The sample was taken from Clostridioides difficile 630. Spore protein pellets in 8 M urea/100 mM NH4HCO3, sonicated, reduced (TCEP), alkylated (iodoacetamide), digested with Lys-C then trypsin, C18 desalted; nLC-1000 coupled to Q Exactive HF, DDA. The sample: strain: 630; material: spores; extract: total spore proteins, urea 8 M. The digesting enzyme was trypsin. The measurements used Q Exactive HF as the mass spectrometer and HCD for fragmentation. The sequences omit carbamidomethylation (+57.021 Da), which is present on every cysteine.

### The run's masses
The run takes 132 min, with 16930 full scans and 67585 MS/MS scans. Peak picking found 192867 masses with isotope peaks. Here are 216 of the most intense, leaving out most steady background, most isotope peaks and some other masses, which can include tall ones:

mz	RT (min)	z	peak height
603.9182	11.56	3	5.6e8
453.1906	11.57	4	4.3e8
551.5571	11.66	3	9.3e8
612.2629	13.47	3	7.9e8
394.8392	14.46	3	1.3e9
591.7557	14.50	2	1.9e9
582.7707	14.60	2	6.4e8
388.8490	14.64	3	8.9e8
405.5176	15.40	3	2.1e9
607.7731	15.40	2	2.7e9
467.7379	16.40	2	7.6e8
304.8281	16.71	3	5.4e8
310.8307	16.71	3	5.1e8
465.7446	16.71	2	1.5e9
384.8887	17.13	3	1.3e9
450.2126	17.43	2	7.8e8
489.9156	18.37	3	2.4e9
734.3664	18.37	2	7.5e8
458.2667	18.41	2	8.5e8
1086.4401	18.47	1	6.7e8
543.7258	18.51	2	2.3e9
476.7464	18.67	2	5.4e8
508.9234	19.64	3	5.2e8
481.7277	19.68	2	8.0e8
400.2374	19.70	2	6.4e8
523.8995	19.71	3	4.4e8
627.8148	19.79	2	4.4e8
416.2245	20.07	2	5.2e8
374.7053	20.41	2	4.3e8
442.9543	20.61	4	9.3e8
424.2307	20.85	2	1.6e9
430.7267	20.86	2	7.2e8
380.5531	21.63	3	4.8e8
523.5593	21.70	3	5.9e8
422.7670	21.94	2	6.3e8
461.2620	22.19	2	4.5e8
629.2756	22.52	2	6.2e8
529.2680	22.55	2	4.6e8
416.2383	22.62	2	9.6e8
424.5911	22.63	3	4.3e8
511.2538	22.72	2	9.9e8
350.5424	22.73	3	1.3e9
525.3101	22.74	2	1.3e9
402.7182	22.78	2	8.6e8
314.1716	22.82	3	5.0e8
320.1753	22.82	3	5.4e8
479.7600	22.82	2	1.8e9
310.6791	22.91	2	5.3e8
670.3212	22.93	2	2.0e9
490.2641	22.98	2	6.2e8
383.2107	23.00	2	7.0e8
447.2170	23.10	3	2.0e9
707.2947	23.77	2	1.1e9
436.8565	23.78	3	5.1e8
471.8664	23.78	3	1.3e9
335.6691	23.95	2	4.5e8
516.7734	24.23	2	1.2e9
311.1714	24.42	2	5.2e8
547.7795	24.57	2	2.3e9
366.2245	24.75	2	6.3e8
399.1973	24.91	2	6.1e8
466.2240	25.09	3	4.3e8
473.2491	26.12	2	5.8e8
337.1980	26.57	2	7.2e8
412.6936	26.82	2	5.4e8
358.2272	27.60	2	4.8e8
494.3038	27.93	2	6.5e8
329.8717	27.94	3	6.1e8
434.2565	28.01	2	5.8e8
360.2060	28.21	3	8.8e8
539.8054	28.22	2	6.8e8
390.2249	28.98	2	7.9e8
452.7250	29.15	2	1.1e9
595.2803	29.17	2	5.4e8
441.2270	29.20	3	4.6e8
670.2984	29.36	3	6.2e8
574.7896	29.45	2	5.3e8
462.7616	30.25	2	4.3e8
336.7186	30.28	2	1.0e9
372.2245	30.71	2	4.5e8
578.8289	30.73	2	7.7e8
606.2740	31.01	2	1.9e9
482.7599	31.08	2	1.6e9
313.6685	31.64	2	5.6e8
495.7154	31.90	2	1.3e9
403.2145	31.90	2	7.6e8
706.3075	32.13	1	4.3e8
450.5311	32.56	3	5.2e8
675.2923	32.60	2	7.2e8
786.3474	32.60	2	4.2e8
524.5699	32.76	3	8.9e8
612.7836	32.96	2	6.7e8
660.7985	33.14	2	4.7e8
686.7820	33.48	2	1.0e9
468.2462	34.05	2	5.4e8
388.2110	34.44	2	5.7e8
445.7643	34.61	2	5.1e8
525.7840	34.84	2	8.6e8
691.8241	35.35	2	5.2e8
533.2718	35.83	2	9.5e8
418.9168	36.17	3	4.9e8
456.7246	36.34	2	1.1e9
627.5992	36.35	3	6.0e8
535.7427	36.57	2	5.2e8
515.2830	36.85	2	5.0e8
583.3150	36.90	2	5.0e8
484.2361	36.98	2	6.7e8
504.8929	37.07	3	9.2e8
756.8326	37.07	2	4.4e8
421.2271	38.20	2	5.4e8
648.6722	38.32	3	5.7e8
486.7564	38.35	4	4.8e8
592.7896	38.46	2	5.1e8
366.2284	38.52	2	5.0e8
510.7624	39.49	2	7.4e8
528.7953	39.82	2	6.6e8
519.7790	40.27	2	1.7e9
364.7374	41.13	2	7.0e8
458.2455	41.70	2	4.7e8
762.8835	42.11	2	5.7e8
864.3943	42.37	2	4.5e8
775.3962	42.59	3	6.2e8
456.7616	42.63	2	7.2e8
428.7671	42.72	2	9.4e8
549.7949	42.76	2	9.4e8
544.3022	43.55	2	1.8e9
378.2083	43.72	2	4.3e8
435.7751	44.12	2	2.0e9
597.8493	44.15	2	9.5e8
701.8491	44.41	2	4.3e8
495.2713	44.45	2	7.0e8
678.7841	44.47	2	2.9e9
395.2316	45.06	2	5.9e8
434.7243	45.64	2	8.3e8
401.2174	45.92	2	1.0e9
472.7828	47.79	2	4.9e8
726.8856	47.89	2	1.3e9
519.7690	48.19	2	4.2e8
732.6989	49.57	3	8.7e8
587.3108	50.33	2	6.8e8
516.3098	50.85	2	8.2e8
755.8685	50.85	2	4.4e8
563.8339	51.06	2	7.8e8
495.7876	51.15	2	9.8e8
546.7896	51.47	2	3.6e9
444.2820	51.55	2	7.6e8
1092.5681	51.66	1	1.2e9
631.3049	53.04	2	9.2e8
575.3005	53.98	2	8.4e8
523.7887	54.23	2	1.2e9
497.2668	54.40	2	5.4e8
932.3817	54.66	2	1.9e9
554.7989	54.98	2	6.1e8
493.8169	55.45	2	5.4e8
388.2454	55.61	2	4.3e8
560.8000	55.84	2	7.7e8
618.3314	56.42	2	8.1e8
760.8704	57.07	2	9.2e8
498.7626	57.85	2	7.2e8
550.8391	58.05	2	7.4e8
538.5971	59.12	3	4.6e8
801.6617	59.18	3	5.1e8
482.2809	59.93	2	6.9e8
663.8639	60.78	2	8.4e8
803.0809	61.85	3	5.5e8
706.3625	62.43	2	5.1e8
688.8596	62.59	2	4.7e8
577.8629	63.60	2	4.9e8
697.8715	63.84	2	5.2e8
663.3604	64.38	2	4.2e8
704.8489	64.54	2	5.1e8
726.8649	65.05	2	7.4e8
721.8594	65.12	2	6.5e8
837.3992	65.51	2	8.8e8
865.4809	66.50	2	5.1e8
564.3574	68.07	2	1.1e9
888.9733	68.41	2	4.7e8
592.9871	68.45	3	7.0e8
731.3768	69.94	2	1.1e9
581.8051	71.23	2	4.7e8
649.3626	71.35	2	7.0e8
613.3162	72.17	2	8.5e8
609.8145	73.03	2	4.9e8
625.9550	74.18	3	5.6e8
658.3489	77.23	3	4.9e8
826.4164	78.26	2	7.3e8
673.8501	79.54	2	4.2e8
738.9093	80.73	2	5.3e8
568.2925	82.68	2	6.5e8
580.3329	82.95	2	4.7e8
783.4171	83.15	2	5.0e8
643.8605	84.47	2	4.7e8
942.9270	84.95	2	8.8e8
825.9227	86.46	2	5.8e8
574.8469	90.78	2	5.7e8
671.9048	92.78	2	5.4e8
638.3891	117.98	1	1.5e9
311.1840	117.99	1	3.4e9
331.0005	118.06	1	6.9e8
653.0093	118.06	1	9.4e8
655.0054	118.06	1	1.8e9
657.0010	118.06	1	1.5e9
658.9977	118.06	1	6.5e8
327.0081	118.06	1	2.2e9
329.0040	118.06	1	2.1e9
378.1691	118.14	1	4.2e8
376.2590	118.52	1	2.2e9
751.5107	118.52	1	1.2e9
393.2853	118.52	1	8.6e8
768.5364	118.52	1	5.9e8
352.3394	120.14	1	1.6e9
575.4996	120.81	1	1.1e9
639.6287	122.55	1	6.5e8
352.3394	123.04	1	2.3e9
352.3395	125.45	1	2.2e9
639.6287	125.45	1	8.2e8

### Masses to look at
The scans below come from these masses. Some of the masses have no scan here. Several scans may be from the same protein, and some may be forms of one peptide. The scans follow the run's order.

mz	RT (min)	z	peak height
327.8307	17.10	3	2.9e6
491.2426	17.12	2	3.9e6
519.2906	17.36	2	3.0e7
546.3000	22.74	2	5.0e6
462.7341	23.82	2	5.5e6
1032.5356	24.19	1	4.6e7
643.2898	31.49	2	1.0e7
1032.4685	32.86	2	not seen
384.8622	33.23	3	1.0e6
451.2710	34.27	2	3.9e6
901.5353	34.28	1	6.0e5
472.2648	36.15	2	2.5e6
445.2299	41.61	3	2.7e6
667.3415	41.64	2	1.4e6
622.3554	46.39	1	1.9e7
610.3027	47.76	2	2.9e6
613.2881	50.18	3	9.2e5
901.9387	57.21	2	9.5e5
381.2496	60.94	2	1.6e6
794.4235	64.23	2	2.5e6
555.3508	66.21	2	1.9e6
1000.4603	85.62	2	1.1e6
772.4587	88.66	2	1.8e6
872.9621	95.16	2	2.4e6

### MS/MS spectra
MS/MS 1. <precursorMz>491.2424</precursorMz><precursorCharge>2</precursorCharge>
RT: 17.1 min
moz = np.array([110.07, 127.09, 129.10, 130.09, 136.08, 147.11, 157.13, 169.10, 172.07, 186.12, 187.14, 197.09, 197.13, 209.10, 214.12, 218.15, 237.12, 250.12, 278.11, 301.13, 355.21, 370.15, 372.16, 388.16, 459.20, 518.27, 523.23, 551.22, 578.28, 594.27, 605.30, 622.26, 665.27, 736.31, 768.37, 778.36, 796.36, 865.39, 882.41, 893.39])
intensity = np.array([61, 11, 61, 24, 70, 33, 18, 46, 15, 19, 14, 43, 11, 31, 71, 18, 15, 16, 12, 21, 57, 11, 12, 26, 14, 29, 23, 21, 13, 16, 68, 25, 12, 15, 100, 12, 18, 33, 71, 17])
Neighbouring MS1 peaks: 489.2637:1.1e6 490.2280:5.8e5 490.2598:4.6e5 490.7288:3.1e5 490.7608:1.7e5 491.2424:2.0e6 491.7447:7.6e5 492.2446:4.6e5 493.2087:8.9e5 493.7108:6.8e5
Assigned peaks:
ion	m/z
y6	768.37
b2	214.12
y7	882.41
imm(Y)	136.08
y5	605.30
imm(H)	110.07
y1-H2O	129.10
y3	355.21
b2-NH3	197.09
y1	147.11
y7-NH3	865.39
int(HA)	209.10
y4	518.27
int(SYH)	388.16
y1-NH3	130.09
int(YH)	301.13
int(YSYH)	551.22
a2	186.12
y2	218.15
int(NY-CO)	250.12
int(SYHA)	459.20
int(NY)	278.11
int(YHA)	372.16
int(SYH-H2O)	370.15
Proposed peptide: VNYSYHAK - almost certain, 99%
Protein: P-type Ca(2+) transporter (CD630_25030, Q182I9)

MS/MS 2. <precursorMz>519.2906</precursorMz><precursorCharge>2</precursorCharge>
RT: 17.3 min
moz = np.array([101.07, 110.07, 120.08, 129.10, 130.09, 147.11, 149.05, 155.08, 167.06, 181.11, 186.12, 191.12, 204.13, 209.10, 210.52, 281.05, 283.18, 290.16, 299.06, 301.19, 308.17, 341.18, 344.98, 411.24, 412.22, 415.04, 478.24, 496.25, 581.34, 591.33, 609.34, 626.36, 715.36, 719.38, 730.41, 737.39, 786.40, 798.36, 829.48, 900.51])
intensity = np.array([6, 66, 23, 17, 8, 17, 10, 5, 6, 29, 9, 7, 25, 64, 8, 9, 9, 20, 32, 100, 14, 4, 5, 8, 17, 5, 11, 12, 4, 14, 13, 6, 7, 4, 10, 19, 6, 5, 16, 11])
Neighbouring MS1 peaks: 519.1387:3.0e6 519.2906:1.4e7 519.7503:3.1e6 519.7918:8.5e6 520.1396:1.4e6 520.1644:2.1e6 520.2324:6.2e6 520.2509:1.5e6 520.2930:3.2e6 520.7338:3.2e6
Assigned peaks:
ion	m/z
y3	301.19
imm(H)	110.07
b2	209.10
a2	181.11
y2	204.13
b3-H2O	290.16
b7	737.39
y4-NH3	412.22
y1-H2O	129.10
y1	147.11
y8	829.48
b6-H2O	591.33
b3	308.17
b6	609.34
b5	496.25
y9	900.51
b5-H2O	478.24
y7	730.41
y2-H2O	186.12
y3-H2O	283.18
y1-NH3	130.09
y4-H2O	411.24
imm(Q)	101.07
int(PG)	155.08
b7-H2O	719.38
a6	581.34
Proposed peptide: HAVSTIQPGK - almost certain, 99%
Protein: RNA-binding protein Hfq (hfq, Q187T2)

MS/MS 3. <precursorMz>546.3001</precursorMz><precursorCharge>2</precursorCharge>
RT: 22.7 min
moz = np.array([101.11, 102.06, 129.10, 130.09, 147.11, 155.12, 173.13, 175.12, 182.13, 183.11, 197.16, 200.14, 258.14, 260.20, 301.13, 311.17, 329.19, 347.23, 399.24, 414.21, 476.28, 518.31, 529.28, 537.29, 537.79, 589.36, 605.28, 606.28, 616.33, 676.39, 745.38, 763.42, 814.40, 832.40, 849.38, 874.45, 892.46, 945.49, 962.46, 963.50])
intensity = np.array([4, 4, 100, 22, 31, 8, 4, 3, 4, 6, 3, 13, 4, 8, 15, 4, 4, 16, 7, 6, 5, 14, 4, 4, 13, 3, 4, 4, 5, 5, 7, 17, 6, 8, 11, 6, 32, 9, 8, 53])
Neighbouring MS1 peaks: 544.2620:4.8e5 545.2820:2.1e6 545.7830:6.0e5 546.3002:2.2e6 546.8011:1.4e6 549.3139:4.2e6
Assigned peaks:
ion	m/z
y1-H2O	129.10
y9	963.50
y8	892.46
y1	147.11
y1-NH3	130.09
y7	763.42
y3	347.23
precursor-NH3++	537.79
b2	200.14
b9	945.49
b8	832.40
y2	260.20
b7	745.38
b8-H2O	814.40
y8-H2O	874.45
b2-NH3	183.11
y6	676.39
b6	616.33
a1	101.11
b2-H2O	182.13
b3-H2O	311.17
imm(E)	102.06
precursor-H2O++	537.29
b3	329.19
y5	589.36
Proposed peptide: KAESSLESLK - almost certain, 99%
Protein: P-type Ca(2+) transporter (CD630_25030, Q182I9)

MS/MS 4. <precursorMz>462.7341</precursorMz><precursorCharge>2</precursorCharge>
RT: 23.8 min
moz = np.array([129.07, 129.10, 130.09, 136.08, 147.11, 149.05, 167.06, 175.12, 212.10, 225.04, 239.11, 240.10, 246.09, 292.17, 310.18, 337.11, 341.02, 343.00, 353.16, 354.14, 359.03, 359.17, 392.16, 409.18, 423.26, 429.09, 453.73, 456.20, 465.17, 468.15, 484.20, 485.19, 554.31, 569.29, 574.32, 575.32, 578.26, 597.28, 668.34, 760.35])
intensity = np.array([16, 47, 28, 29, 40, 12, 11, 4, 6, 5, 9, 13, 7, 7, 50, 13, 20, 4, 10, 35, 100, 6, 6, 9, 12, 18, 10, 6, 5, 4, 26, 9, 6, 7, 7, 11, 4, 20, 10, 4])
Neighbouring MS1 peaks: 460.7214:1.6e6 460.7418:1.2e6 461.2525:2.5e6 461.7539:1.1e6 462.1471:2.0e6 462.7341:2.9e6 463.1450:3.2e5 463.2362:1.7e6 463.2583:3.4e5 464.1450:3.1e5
Assigned peaks:
ion	m/z
y2	310.18
y1-H2O	129.10
y1	147.11
b3-NH3	354.14
imm(Y)	136.08
y1-NH3	130.09
b4-H2O	484.20
b5-H2O	597.28
b2-NH3	240.10
y3	423.26
y5	668.34
precursor-H2O++	453.73
b3-H2O	353.16
b2-H2O	239.11
int(NM)	246.09
y2-H2O	292.17
b6-H2O	760.35
Proposed peptide: QQNMIYK - almost certain, 99%
Protein: RNA-binding protein Hfq (hfq, Q187T2)

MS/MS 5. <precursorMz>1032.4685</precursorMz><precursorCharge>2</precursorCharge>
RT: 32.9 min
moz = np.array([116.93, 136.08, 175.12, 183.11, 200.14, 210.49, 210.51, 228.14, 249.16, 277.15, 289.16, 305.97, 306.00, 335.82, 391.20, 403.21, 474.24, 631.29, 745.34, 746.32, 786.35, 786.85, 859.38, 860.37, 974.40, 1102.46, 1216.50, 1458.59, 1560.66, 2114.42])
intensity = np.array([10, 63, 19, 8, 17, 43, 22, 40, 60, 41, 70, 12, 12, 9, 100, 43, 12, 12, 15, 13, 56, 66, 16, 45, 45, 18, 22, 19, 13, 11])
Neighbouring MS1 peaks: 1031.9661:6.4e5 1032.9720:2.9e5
Assigned peaks:
ion	m/z
b3	391.20
y2	289.16
imm(Y)	136.08
a2	249.16
y7 M+1	860.37
y8	974.40
y3	403.21
b2	277.15
int(IN)	228.14
y10	1216.50
y12	1458.59
y1	175.12
y9	1102.46
int(IN-CO)	200.14
y7	859.38
y6	745.34
y5	631.29
Proposed peptide: YINLTNQNQN(+0.98)NNNNNNR as its M+1 isotope - about even, 50% / YINLTNQNQNNN(+0.98)NNNNR as its M+1 isotope - less likely, 25% / YINLTNQNQNN(+0.98)NNNNNR as its M+1 isotope - less likely, 10% / something else - less likely, 15%
Protein: RNA-binding protein Hfq (hfq, Q187T2)

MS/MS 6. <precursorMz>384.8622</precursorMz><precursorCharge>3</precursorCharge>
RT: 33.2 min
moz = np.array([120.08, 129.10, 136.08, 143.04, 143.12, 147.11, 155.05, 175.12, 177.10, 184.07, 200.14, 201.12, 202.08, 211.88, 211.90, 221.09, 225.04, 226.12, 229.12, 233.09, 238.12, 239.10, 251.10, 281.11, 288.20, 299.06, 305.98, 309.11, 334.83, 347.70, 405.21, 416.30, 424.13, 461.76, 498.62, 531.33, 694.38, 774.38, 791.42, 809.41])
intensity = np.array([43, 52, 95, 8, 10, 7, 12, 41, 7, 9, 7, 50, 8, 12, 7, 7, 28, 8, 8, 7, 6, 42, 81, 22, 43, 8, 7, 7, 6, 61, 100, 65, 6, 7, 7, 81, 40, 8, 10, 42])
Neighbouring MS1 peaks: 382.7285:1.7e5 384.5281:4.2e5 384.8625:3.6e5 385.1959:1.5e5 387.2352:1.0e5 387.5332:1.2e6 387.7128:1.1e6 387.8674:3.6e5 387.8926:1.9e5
Assigned peaks:
ion	m/z
y6++	405.21
imm(Y)	136.08
y4	531.33
y3	416.30
y5++	347.70
int(DL-CO)	201.12
y2	288.20
y6	809.41
y1	175.12
y5	694.38
a2	202.08
int(DL)	229.12
y3-NH3++	200.14
y7++	461.76
Proposed peptide: NDLDYDKLR as its M+1 isotope - almost certain, 99%
Protein: P-type Ca(2+) transporter (CD630_25030, Q182I9)

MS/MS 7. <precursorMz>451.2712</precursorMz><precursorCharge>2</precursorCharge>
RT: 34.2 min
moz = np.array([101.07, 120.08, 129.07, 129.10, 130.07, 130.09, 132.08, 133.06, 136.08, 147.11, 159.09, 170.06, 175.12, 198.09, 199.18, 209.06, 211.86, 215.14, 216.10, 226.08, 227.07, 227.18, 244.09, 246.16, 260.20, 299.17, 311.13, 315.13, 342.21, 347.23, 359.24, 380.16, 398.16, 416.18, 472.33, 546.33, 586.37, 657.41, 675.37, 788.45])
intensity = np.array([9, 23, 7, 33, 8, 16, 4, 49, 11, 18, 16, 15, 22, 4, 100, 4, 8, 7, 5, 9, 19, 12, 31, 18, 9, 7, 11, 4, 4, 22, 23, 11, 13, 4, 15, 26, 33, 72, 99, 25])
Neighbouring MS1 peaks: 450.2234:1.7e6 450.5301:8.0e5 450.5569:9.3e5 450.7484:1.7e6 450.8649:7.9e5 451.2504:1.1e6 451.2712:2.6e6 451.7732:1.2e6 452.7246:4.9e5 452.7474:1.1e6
Assigned peaks:
ion	m/z
a2	199.18
y6	675.37
y1-H2O	129.10
y5	546.33
y7	788.45
y3	347.23
y1	147.11
y1-NH3	130.09
b2	227.18
y2	260.20
imm(Q)	101.07
int(EAQS)	416.18
Proposed peptide: LIEAQSLK - almost certain, 99%
Protein: P-type Ca(2+) transporter (CD630_25030, Q182I9)

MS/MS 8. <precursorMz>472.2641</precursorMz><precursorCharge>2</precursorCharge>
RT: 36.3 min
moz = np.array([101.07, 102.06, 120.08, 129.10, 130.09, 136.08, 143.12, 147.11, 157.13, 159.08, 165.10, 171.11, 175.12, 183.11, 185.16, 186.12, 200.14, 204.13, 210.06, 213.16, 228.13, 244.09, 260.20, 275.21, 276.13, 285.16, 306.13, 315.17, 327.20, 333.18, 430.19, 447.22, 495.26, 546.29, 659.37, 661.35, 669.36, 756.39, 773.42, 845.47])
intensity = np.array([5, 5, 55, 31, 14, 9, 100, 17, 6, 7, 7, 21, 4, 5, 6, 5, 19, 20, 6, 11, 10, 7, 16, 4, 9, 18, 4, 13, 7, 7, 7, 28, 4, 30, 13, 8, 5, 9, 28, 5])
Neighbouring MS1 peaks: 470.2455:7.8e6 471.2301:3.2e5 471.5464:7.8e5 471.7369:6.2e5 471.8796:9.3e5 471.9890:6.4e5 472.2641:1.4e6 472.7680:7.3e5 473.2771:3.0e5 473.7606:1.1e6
Assigned peaks:
ion	m/z
a2	143.12
y1-H2O	129.10
y5	546.29
y7	773.42
y4	447.22
b2	171.11
y2	204.13
int(IN-CO)	200.14
b3	285.16
y1	147.11
y1-NH3	130.09
y3-H2O	315.17
y6	659.37
int(LV)	213.16
int(IN)	228.13
y7-NH3	756.39
y3	333.18
y4-NH3	430.19
int(NLV)	327.20
int(NE)	244.09
int(LV-CO)	185.16
y2-H2O	186.12
imm(E)	102.06
Proposed peptide: GINLVNEGK - almost certain, 99%
Protein: Sugar-phosphate dehydrogenase (CD630_23240, Q185J9)

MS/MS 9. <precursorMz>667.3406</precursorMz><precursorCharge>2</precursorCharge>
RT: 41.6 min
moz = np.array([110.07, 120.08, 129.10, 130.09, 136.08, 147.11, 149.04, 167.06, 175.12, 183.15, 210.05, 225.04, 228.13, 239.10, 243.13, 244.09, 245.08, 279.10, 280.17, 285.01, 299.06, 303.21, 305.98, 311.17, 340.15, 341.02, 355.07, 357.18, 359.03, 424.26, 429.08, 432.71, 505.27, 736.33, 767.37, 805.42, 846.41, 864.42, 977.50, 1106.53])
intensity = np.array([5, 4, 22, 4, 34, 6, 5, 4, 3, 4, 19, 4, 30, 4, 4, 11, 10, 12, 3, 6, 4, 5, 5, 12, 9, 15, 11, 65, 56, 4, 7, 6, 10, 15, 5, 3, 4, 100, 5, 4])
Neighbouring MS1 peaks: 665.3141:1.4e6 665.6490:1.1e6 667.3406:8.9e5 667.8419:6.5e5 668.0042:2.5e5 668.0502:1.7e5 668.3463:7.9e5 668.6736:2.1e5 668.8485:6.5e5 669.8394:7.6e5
Assigned peaks:
ion	m/z
y7	864.42
b3	357.18
b2	228.13
y1-H2O	129.10
int(NE)	244.09
y4	505.27
b3-NH3	340.15
y7++	432.71
y1	147.11
y6	767.37
y8	977.50
y2	303.21
y7-H2O	846.41
y9	1106.53
imm(F)	120.08
y1-NH3	130.09
int(EI)	243.13
Proposed peptide: INEIPFDSDRK - almost certain, 99%
Protein: P-type Ca(2+) transporter (CD630_25030, Q182I9)

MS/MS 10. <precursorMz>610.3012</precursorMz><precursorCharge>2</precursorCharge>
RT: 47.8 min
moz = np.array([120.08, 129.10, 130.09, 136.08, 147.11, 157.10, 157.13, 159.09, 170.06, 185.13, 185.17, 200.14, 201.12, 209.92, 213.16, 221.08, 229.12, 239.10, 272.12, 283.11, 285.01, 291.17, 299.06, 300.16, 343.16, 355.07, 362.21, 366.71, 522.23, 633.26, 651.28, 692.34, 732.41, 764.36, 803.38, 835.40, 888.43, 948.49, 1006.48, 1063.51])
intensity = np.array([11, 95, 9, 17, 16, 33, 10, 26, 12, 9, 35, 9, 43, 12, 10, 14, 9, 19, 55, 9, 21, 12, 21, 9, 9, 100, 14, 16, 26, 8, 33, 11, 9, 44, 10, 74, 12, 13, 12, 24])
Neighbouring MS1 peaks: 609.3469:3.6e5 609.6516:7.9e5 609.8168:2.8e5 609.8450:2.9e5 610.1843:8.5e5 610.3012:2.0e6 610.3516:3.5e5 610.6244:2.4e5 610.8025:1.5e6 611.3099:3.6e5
Assigned peaks:
ion	m/z
a2	129.10
y8	835.40
b3	272.12
y7	764.36
int(DI-CO)	201.12
y6	651.28
b2	157.10
y5	522.23
y10	1063.51
y1	147.11
y4	362.21
y9	948.49
y3	291.17
int(IA-CO)	157.13
int(DI)	229.12
y1-NH3	130.09
int(DIA)	300.16
int(IA)	185.13
y6-H2O	633.26
Proposed peptide: GVDIALECAGSK - almost certain, 99%
Protein: Sugar-phosphate dehydrogenase (CD630_23240, Q185J9)

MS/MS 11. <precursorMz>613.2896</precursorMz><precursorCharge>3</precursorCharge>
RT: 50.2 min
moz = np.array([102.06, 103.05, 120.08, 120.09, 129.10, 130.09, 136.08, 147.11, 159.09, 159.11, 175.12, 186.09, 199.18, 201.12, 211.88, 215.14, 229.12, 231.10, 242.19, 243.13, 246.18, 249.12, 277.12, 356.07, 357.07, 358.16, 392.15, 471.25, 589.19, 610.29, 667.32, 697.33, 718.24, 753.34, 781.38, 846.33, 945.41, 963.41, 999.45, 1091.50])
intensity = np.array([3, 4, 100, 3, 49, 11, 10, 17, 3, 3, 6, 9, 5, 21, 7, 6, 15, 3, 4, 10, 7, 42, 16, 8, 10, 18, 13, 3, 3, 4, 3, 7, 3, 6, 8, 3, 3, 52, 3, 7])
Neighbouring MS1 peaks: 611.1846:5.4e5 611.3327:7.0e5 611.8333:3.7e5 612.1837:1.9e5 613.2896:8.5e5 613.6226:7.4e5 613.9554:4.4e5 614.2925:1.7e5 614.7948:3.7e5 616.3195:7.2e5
Assigned peaks:
ion	m/z
imm(F)	120.08
y8	963.41
y1-H2O	129.10
a2	249.12
int(DI-CO)	201.12
int(EDI)	358.16
y1	147.11
b2	277.12
int(DI)	229.12
b3	392.15
y1-NH3	130.09
int(IE)	243.13
y13++	781.38
y9	1091.50
y2	246.18
int(IE-CO)	215.14
int(IK)	242.19
y11++	667.32
int(PCESDE)	718.24
int(DIEI)	471.25
int(PCESD)	589.19
imm(E)	102.06
Proposed peptide: FEDIEIKPCESDEVK - almost certain, 99%
Protein: Sugar-phosphate dehydrogenase (CD630_23240, Q185J9)

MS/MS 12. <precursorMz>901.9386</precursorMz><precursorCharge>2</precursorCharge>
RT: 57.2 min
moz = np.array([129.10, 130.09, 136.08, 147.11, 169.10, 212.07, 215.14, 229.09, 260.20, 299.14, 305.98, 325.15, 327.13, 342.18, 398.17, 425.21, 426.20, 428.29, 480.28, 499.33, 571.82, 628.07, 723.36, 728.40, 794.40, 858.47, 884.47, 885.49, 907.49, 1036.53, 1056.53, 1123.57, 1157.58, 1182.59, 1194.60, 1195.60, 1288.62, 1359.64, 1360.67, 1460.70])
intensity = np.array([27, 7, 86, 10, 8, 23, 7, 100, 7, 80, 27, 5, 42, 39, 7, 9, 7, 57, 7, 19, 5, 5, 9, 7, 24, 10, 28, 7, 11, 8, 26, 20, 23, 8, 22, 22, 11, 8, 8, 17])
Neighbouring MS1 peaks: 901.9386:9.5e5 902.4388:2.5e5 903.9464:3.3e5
Assigned peaks:
ion	m/z
b2	229.09
y4	428.29
b3	342.18
y9	884.47
y1-H2O	129.10
y11	1056.53
y12	1157.58
b2-NH3	212.07
y5	499.33
y15	1460.70
y13	1288.62
y1	147.11
b4-H2O	425.21
int(AP)	169.10
y14	1359.64
int(IT)	215.14
b4-NH3	426.20
y1-NH3	130.09
y2	260.20
int(NDAP)	398.17
y7	728.40
b3-NH3	325.15
Proposed peptide: NNITAMTGDGVNDAPALK as its M+1 isotope - almost certain, 99%
Protein: P-type Ca(2+) transporter (CD630_25030, Q182I9)

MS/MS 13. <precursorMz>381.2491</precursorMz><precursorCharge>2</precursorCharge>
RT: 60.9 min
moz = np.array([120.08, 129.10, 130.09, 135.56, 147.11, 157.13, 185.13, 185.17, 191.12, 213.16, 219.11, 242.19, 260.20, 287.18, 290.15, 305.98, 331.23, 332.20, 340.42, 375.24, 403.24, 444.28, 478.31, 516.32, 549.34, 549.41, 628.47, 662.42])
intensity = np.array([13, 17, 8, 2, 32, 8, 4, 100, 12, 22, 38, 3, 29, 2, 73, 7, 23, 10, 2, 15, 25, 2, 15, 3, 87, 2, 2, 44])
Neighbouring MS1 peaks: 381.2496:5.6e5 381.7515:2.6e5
Assigned peaks:
ion	m/z
a2	185.17
y5	549.34
int(AFA)	290.15
y6	662.42
int(AF)	219.11
y1	147.11
y2	260.20
int(LAFA)	403.24
y3	331.23
b2	213.16
y1-H2O	129.10
y4	478.31
imm(F)	120.08
int(AF-CO)	191.12
int(LAF)	332.20
int(LA-CO)	157.13
y1-NH3	130.09
int(LA)	185.13
y2-H2O	242.19
Proposed peptide: VLAFAIK - almost certain, 99%
Protein: P-type Ca(2+) transporter (CD630_25030, Q182I9)

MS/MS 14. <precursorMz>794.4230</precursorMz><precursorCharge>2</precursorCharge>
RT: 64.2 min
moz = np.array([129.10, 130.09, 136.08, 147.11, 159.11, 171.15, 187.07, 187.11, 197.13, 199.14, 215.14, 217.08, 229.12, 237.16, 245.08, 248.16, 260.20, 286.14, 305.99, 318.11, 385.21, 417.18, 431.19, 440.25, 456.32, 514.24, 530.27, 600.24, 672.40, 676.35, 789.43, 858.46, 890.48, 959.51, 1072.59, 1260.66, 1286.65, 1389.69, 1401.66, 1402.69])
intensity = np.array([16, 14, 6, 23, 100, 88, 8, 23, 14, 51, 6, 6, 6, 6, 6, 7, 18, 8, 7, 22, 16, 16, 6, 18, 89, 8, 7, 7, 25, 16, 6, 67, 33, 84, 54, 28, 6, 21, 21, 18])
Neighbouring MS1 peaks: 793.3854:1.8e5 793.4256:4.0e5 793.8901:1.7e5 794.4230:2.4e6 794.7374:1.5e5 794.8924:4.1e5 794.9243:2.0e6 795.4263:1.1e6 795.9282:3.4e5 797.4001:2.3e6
Assigned peaks:
ion	m/z
y4	456.32
a2	171.15
y9	959.51
y8	858.46
y10	1072.59
b2	199.14
y12	1260.66
y6	672.40
y1	147.11
int(EGM)	318.11
y13	1389.69
y2	260.20
b4	385.21
y1-H2O	129.10
int(VEGM)	417.18
int(PV)	197.13
y1-NH3	130.09
int(VEG)	286.14
int(EG)	187.07
int(EGML)	431.19
int(LT)	215.14
int(ES)	217.08
int(VE)	229.12
Proposed peptide: VVEGMLTGESEPVLK - highly likely, 90%
Protein: P-type Ca(2+) transporter (CD630_25030, Q182I9)

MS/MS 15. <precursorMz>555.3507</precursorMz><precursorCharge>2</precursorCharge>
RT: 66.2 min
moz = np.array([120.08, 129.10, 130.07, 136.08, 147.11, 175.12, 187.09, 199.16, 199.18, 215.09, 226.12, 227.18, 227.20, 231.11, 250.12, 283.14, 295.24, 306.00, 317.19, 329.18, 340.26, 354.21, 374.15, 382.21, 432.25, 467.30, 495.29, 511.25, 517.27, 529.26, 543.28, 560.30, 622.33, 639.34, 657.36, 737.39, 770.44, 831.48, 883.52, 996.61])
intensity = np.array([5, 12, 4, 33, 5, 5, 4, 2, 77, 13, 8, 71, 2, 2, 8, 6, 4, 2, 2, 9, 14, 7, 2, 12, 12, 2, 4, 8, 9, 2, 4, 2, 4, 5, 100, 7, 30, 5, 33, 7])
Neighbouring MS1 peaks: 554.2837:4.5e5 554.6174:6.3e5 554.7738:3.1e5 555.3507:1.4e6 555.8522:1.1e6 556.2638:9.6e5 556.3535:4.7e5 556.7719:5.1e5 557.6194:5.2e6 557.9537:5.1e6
Assigned peaks:
ion	m/z
y6	657.36
a2	199.18
b2	227.18
y8	883.52
y7	770.44
b3	340.26
y4	432.25
y1-H2O	129.10
int(PQGV)	382.21
y6++	329.18
int(PQGVE)	511.25
int(PQ)	226.12
y9	996.61
int(PQG)	283.14
y1	147.11
y6-H2O	639.34
y5-NH3	543.28
y5	560.30
Proposed peptide: ILILPQGVEK - almost certain, 99%
Protein: Sugar-phosphate dehydrogenase (CD630_23240, Q185J9)

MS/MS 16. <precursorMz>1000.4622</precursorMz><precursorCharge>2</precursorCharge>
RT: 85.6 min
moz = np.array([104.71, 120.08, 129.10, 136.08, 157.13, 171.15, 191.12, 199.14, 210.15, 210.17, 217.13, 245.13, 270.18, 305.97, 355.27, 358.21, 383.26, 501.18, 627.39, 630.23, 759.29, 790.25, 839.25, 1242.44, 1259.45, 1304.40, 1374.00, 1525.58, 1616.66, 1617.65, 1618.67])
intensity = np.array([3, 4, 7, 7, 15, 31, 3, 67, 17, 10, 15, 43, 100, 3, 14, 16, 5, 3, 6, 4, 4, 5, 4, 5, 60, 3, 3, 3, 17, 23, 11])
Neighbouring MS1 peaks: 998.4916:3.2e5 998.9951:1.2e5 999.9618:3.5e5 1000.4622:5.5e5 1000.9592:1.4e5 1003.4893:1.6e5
Assigned peaks:
ion	m/z
b3	270.18
b2	199.14
y9	1259.45
int(PF)	245.13
a2	171.15
y12 M+1	1617.65
y12	1616.66
int(IPF)	358.21
int(PF-CO)	217.13
a4	355.27
y1-H2O	129.10
imm(Y)	136.08
b6	627.39
int(PCNECE)	790.25
b4	383.26
imm(F)	120.08
y9++	630.23
int(PCNE)	501.18
Proposed peptide: VVAIPFIPCNECEYCK as its M+1 isotope - highly likely, 90%
Protein: Sugar-phosphate dehydrogenase (CD630_23240, Q185J9)

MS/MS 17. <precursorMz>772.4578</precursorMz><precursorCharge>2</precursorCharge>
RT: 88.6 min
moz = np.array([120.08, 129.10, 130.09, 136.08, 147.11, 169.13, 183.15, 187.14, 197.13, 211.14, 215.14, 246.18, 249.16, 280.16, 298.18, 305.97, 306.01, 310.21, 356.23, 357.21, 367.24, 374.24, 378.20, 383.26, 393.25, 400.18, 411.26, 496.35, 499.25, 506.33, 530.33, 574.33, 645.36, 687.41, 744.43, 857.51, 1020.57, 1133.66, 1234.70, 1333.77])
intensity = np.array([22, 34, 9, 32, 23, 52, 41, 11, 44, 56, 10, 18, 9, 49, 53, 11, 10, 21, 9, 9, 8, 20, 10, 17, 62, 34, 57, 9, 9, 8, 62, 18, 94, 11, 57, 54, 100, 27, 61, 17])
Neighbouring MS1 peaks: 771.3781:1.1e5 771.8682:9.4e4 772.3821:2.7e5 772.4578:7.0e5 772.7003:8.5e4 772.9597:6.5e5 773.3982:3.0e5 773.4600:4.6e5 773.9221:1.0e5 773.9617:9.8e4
Assigned peaks:
ion	m/z
y9	1020.57
y6	645.36
y5	530.33
b4-H2O	393.25
y11	1234.70
y7	744.43
b4	411.26
b2	211.14
y8	857.51
int(PVT)	298.18
int(PV-CO)	169.13
int(PVT-H2O)	280.16
int(PV)	197.13
a2	183.15
y1-H2O	129.10
imm(Y)	136.08
y10	1133.66
y1	147.11
b3	310.21
y3	374.24
int(PVTIY)	574.33
y2	246.18
y12	1333.77
a4	383.26
int(TI-CO)	187.14
b6	687.41
int(TIY)	378.20
int(TI)	215.14
y1-NH3	130.09
y3-NH3	357.21
y3-H2O	356.23
b5-H2O	506.33
Proposed peptide: IPVTIYLVN(+0.98)GVQVK - almost certain, 99%
Protein: RNA-binding protein Hfq (hfq, Q187T2)

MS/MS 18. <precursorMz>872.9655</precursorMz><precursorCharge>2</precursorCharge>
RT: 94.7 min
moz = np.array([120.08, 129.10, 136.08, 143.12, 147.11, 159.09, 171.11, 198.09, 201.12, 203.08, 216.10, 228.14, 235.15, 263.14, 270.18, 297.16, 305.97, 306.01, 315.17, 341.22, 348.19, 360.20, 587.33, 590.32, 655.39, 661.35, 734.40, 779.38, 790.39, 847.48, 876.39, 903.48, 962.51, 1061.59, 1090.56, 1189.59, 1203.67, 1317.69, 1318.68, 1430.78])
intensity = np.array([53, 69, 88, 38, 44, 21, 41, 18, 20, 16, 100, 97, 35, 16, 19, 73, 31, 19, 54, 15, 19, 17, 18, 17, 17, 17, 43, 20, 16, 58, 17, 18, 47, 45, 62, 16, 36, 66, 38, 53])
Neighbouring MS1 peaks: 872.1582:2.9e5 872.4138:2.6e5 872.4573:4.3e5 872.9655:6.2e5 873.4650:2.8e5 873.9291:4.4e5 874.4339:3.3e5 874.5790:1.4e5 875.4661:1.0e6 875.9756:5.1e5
Assigned peaks:
ion	m/z
b2	216.10
int(LN)	228.14
b3-H2O	297.16
y11	1317.69
y9	1090.56
y7	847.48
b3	315.17
imm(F)	120.08
y12	1430.78
y8	962.51
y6	734.40
y10	1203.67
int(TV)	201.12
b2-H2O	198.09
y5	587.33
y3	360.20
b6	655.39
int(LNL)	341.22
Proposed peptide: NTVLNLQDLFLNNAR - highly likely, 90%
Protein: RNA-binding protein Hfq (hfq, Q187T2)

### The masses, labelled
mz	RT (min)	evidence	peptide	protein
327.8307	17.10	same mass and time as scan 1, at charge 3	VNYSYHAK	P-type Ca(2+) transporter (Q182I9)
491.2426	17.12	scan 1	VNYSYHAK	P-type Ca(2+) transporter (Q182I9)
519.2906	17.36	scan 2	HAVSTIQPGK	hfq
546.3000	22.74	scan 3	KAESSLESLK	P-type Ca(2+) transporter (Q182I9)
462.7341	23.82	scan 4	QQNMIYK	hfq
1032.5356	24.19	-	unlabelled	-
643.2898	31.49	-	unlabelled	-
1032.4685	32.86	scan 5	YINLTNQNQN(+0.98)NNNNNNR as its M+1 isotope (uncertain)	hfq
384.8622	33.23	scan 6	NDLDYDKLR as its M+1 isotope	P-type Ca(2+) transporter (Q182I9)
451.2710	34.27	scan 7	LIEAQSLK	P-type Ca(2+) transporter (Q182I9)
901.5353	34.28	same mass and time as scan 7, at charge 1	LIEAQSLK	P-type Ca(2+) transporter (Q182I9)
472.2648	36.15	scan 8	GINLVNEGK	Sugar-phosphate dehydrogenase (Q185J9)
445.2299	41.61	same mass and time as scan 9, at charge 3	INEIPFDSDRK	P-type Ca(2+) transporter (Q182I9)
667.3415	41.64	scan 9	INEIPFDSDRK	P-type Ca(2+) transporter (Q182I9)
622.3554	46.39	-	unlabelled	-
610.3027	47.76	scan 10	GVDIALECAGSK	Sugar-phosphate dehydrogenase (Q185J9)
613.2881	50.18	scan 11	FEDIEIKPCESDEVK	Sugar-phosphate dehydrogenase (Q185J9)
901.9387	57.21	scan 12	NNITAMTGDGVNDAPALK as its M+1 isotope	P-type Ca(2+) transporter (Q182I9)
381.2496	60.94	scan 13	VLAFAIK	P-type Ca(2+) transporter (Q182I9)
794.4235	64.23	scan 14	VVEGMLTGESEPVLK	P-type Ca(2+) transporter (Q182I9)
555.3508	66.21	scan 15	ILILPQGVEK	Sugar-phosphate dehydrogenase (Q185J9)
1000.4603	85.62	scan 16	VVAIPFIPCNECEYCK as its M+1 isotope	Sugar-phosphate dehydrogenase (Q185J9)
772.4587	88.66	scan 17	IPVTIYLVN(+0.98)GVQVK	hfq
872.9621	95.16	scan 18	NTVLNLQDLFLNNAR	hfq

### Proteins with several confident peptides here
- Scans 1, 3, 6, 7, 9, 12, 13 and 14: 8 peptides of P-type Ca(2+) transporter (CD630_25030, Q182I9). These scans cover residues 98-107, 150-172, 363-370, 406-414, 420-430, 491-497 and 614-631 of its 879 residues.
- Scans 2, 4, 5, 17 and 18: 5 peptides of RNA-binding protein Hfq (hfq, Q187T2). These scans cover residues 3-17, 21-34 and 53-86 of its 86 residues.
- Scans 8, 10, 11, 15 and 16: 5 peptides of Sugar-phosphate dehydrogenase (CD630_23240, Q185J9). These scans cover residues 14-28, 80-95, 227-238, 300-308 and 341-350 of its 350 residues.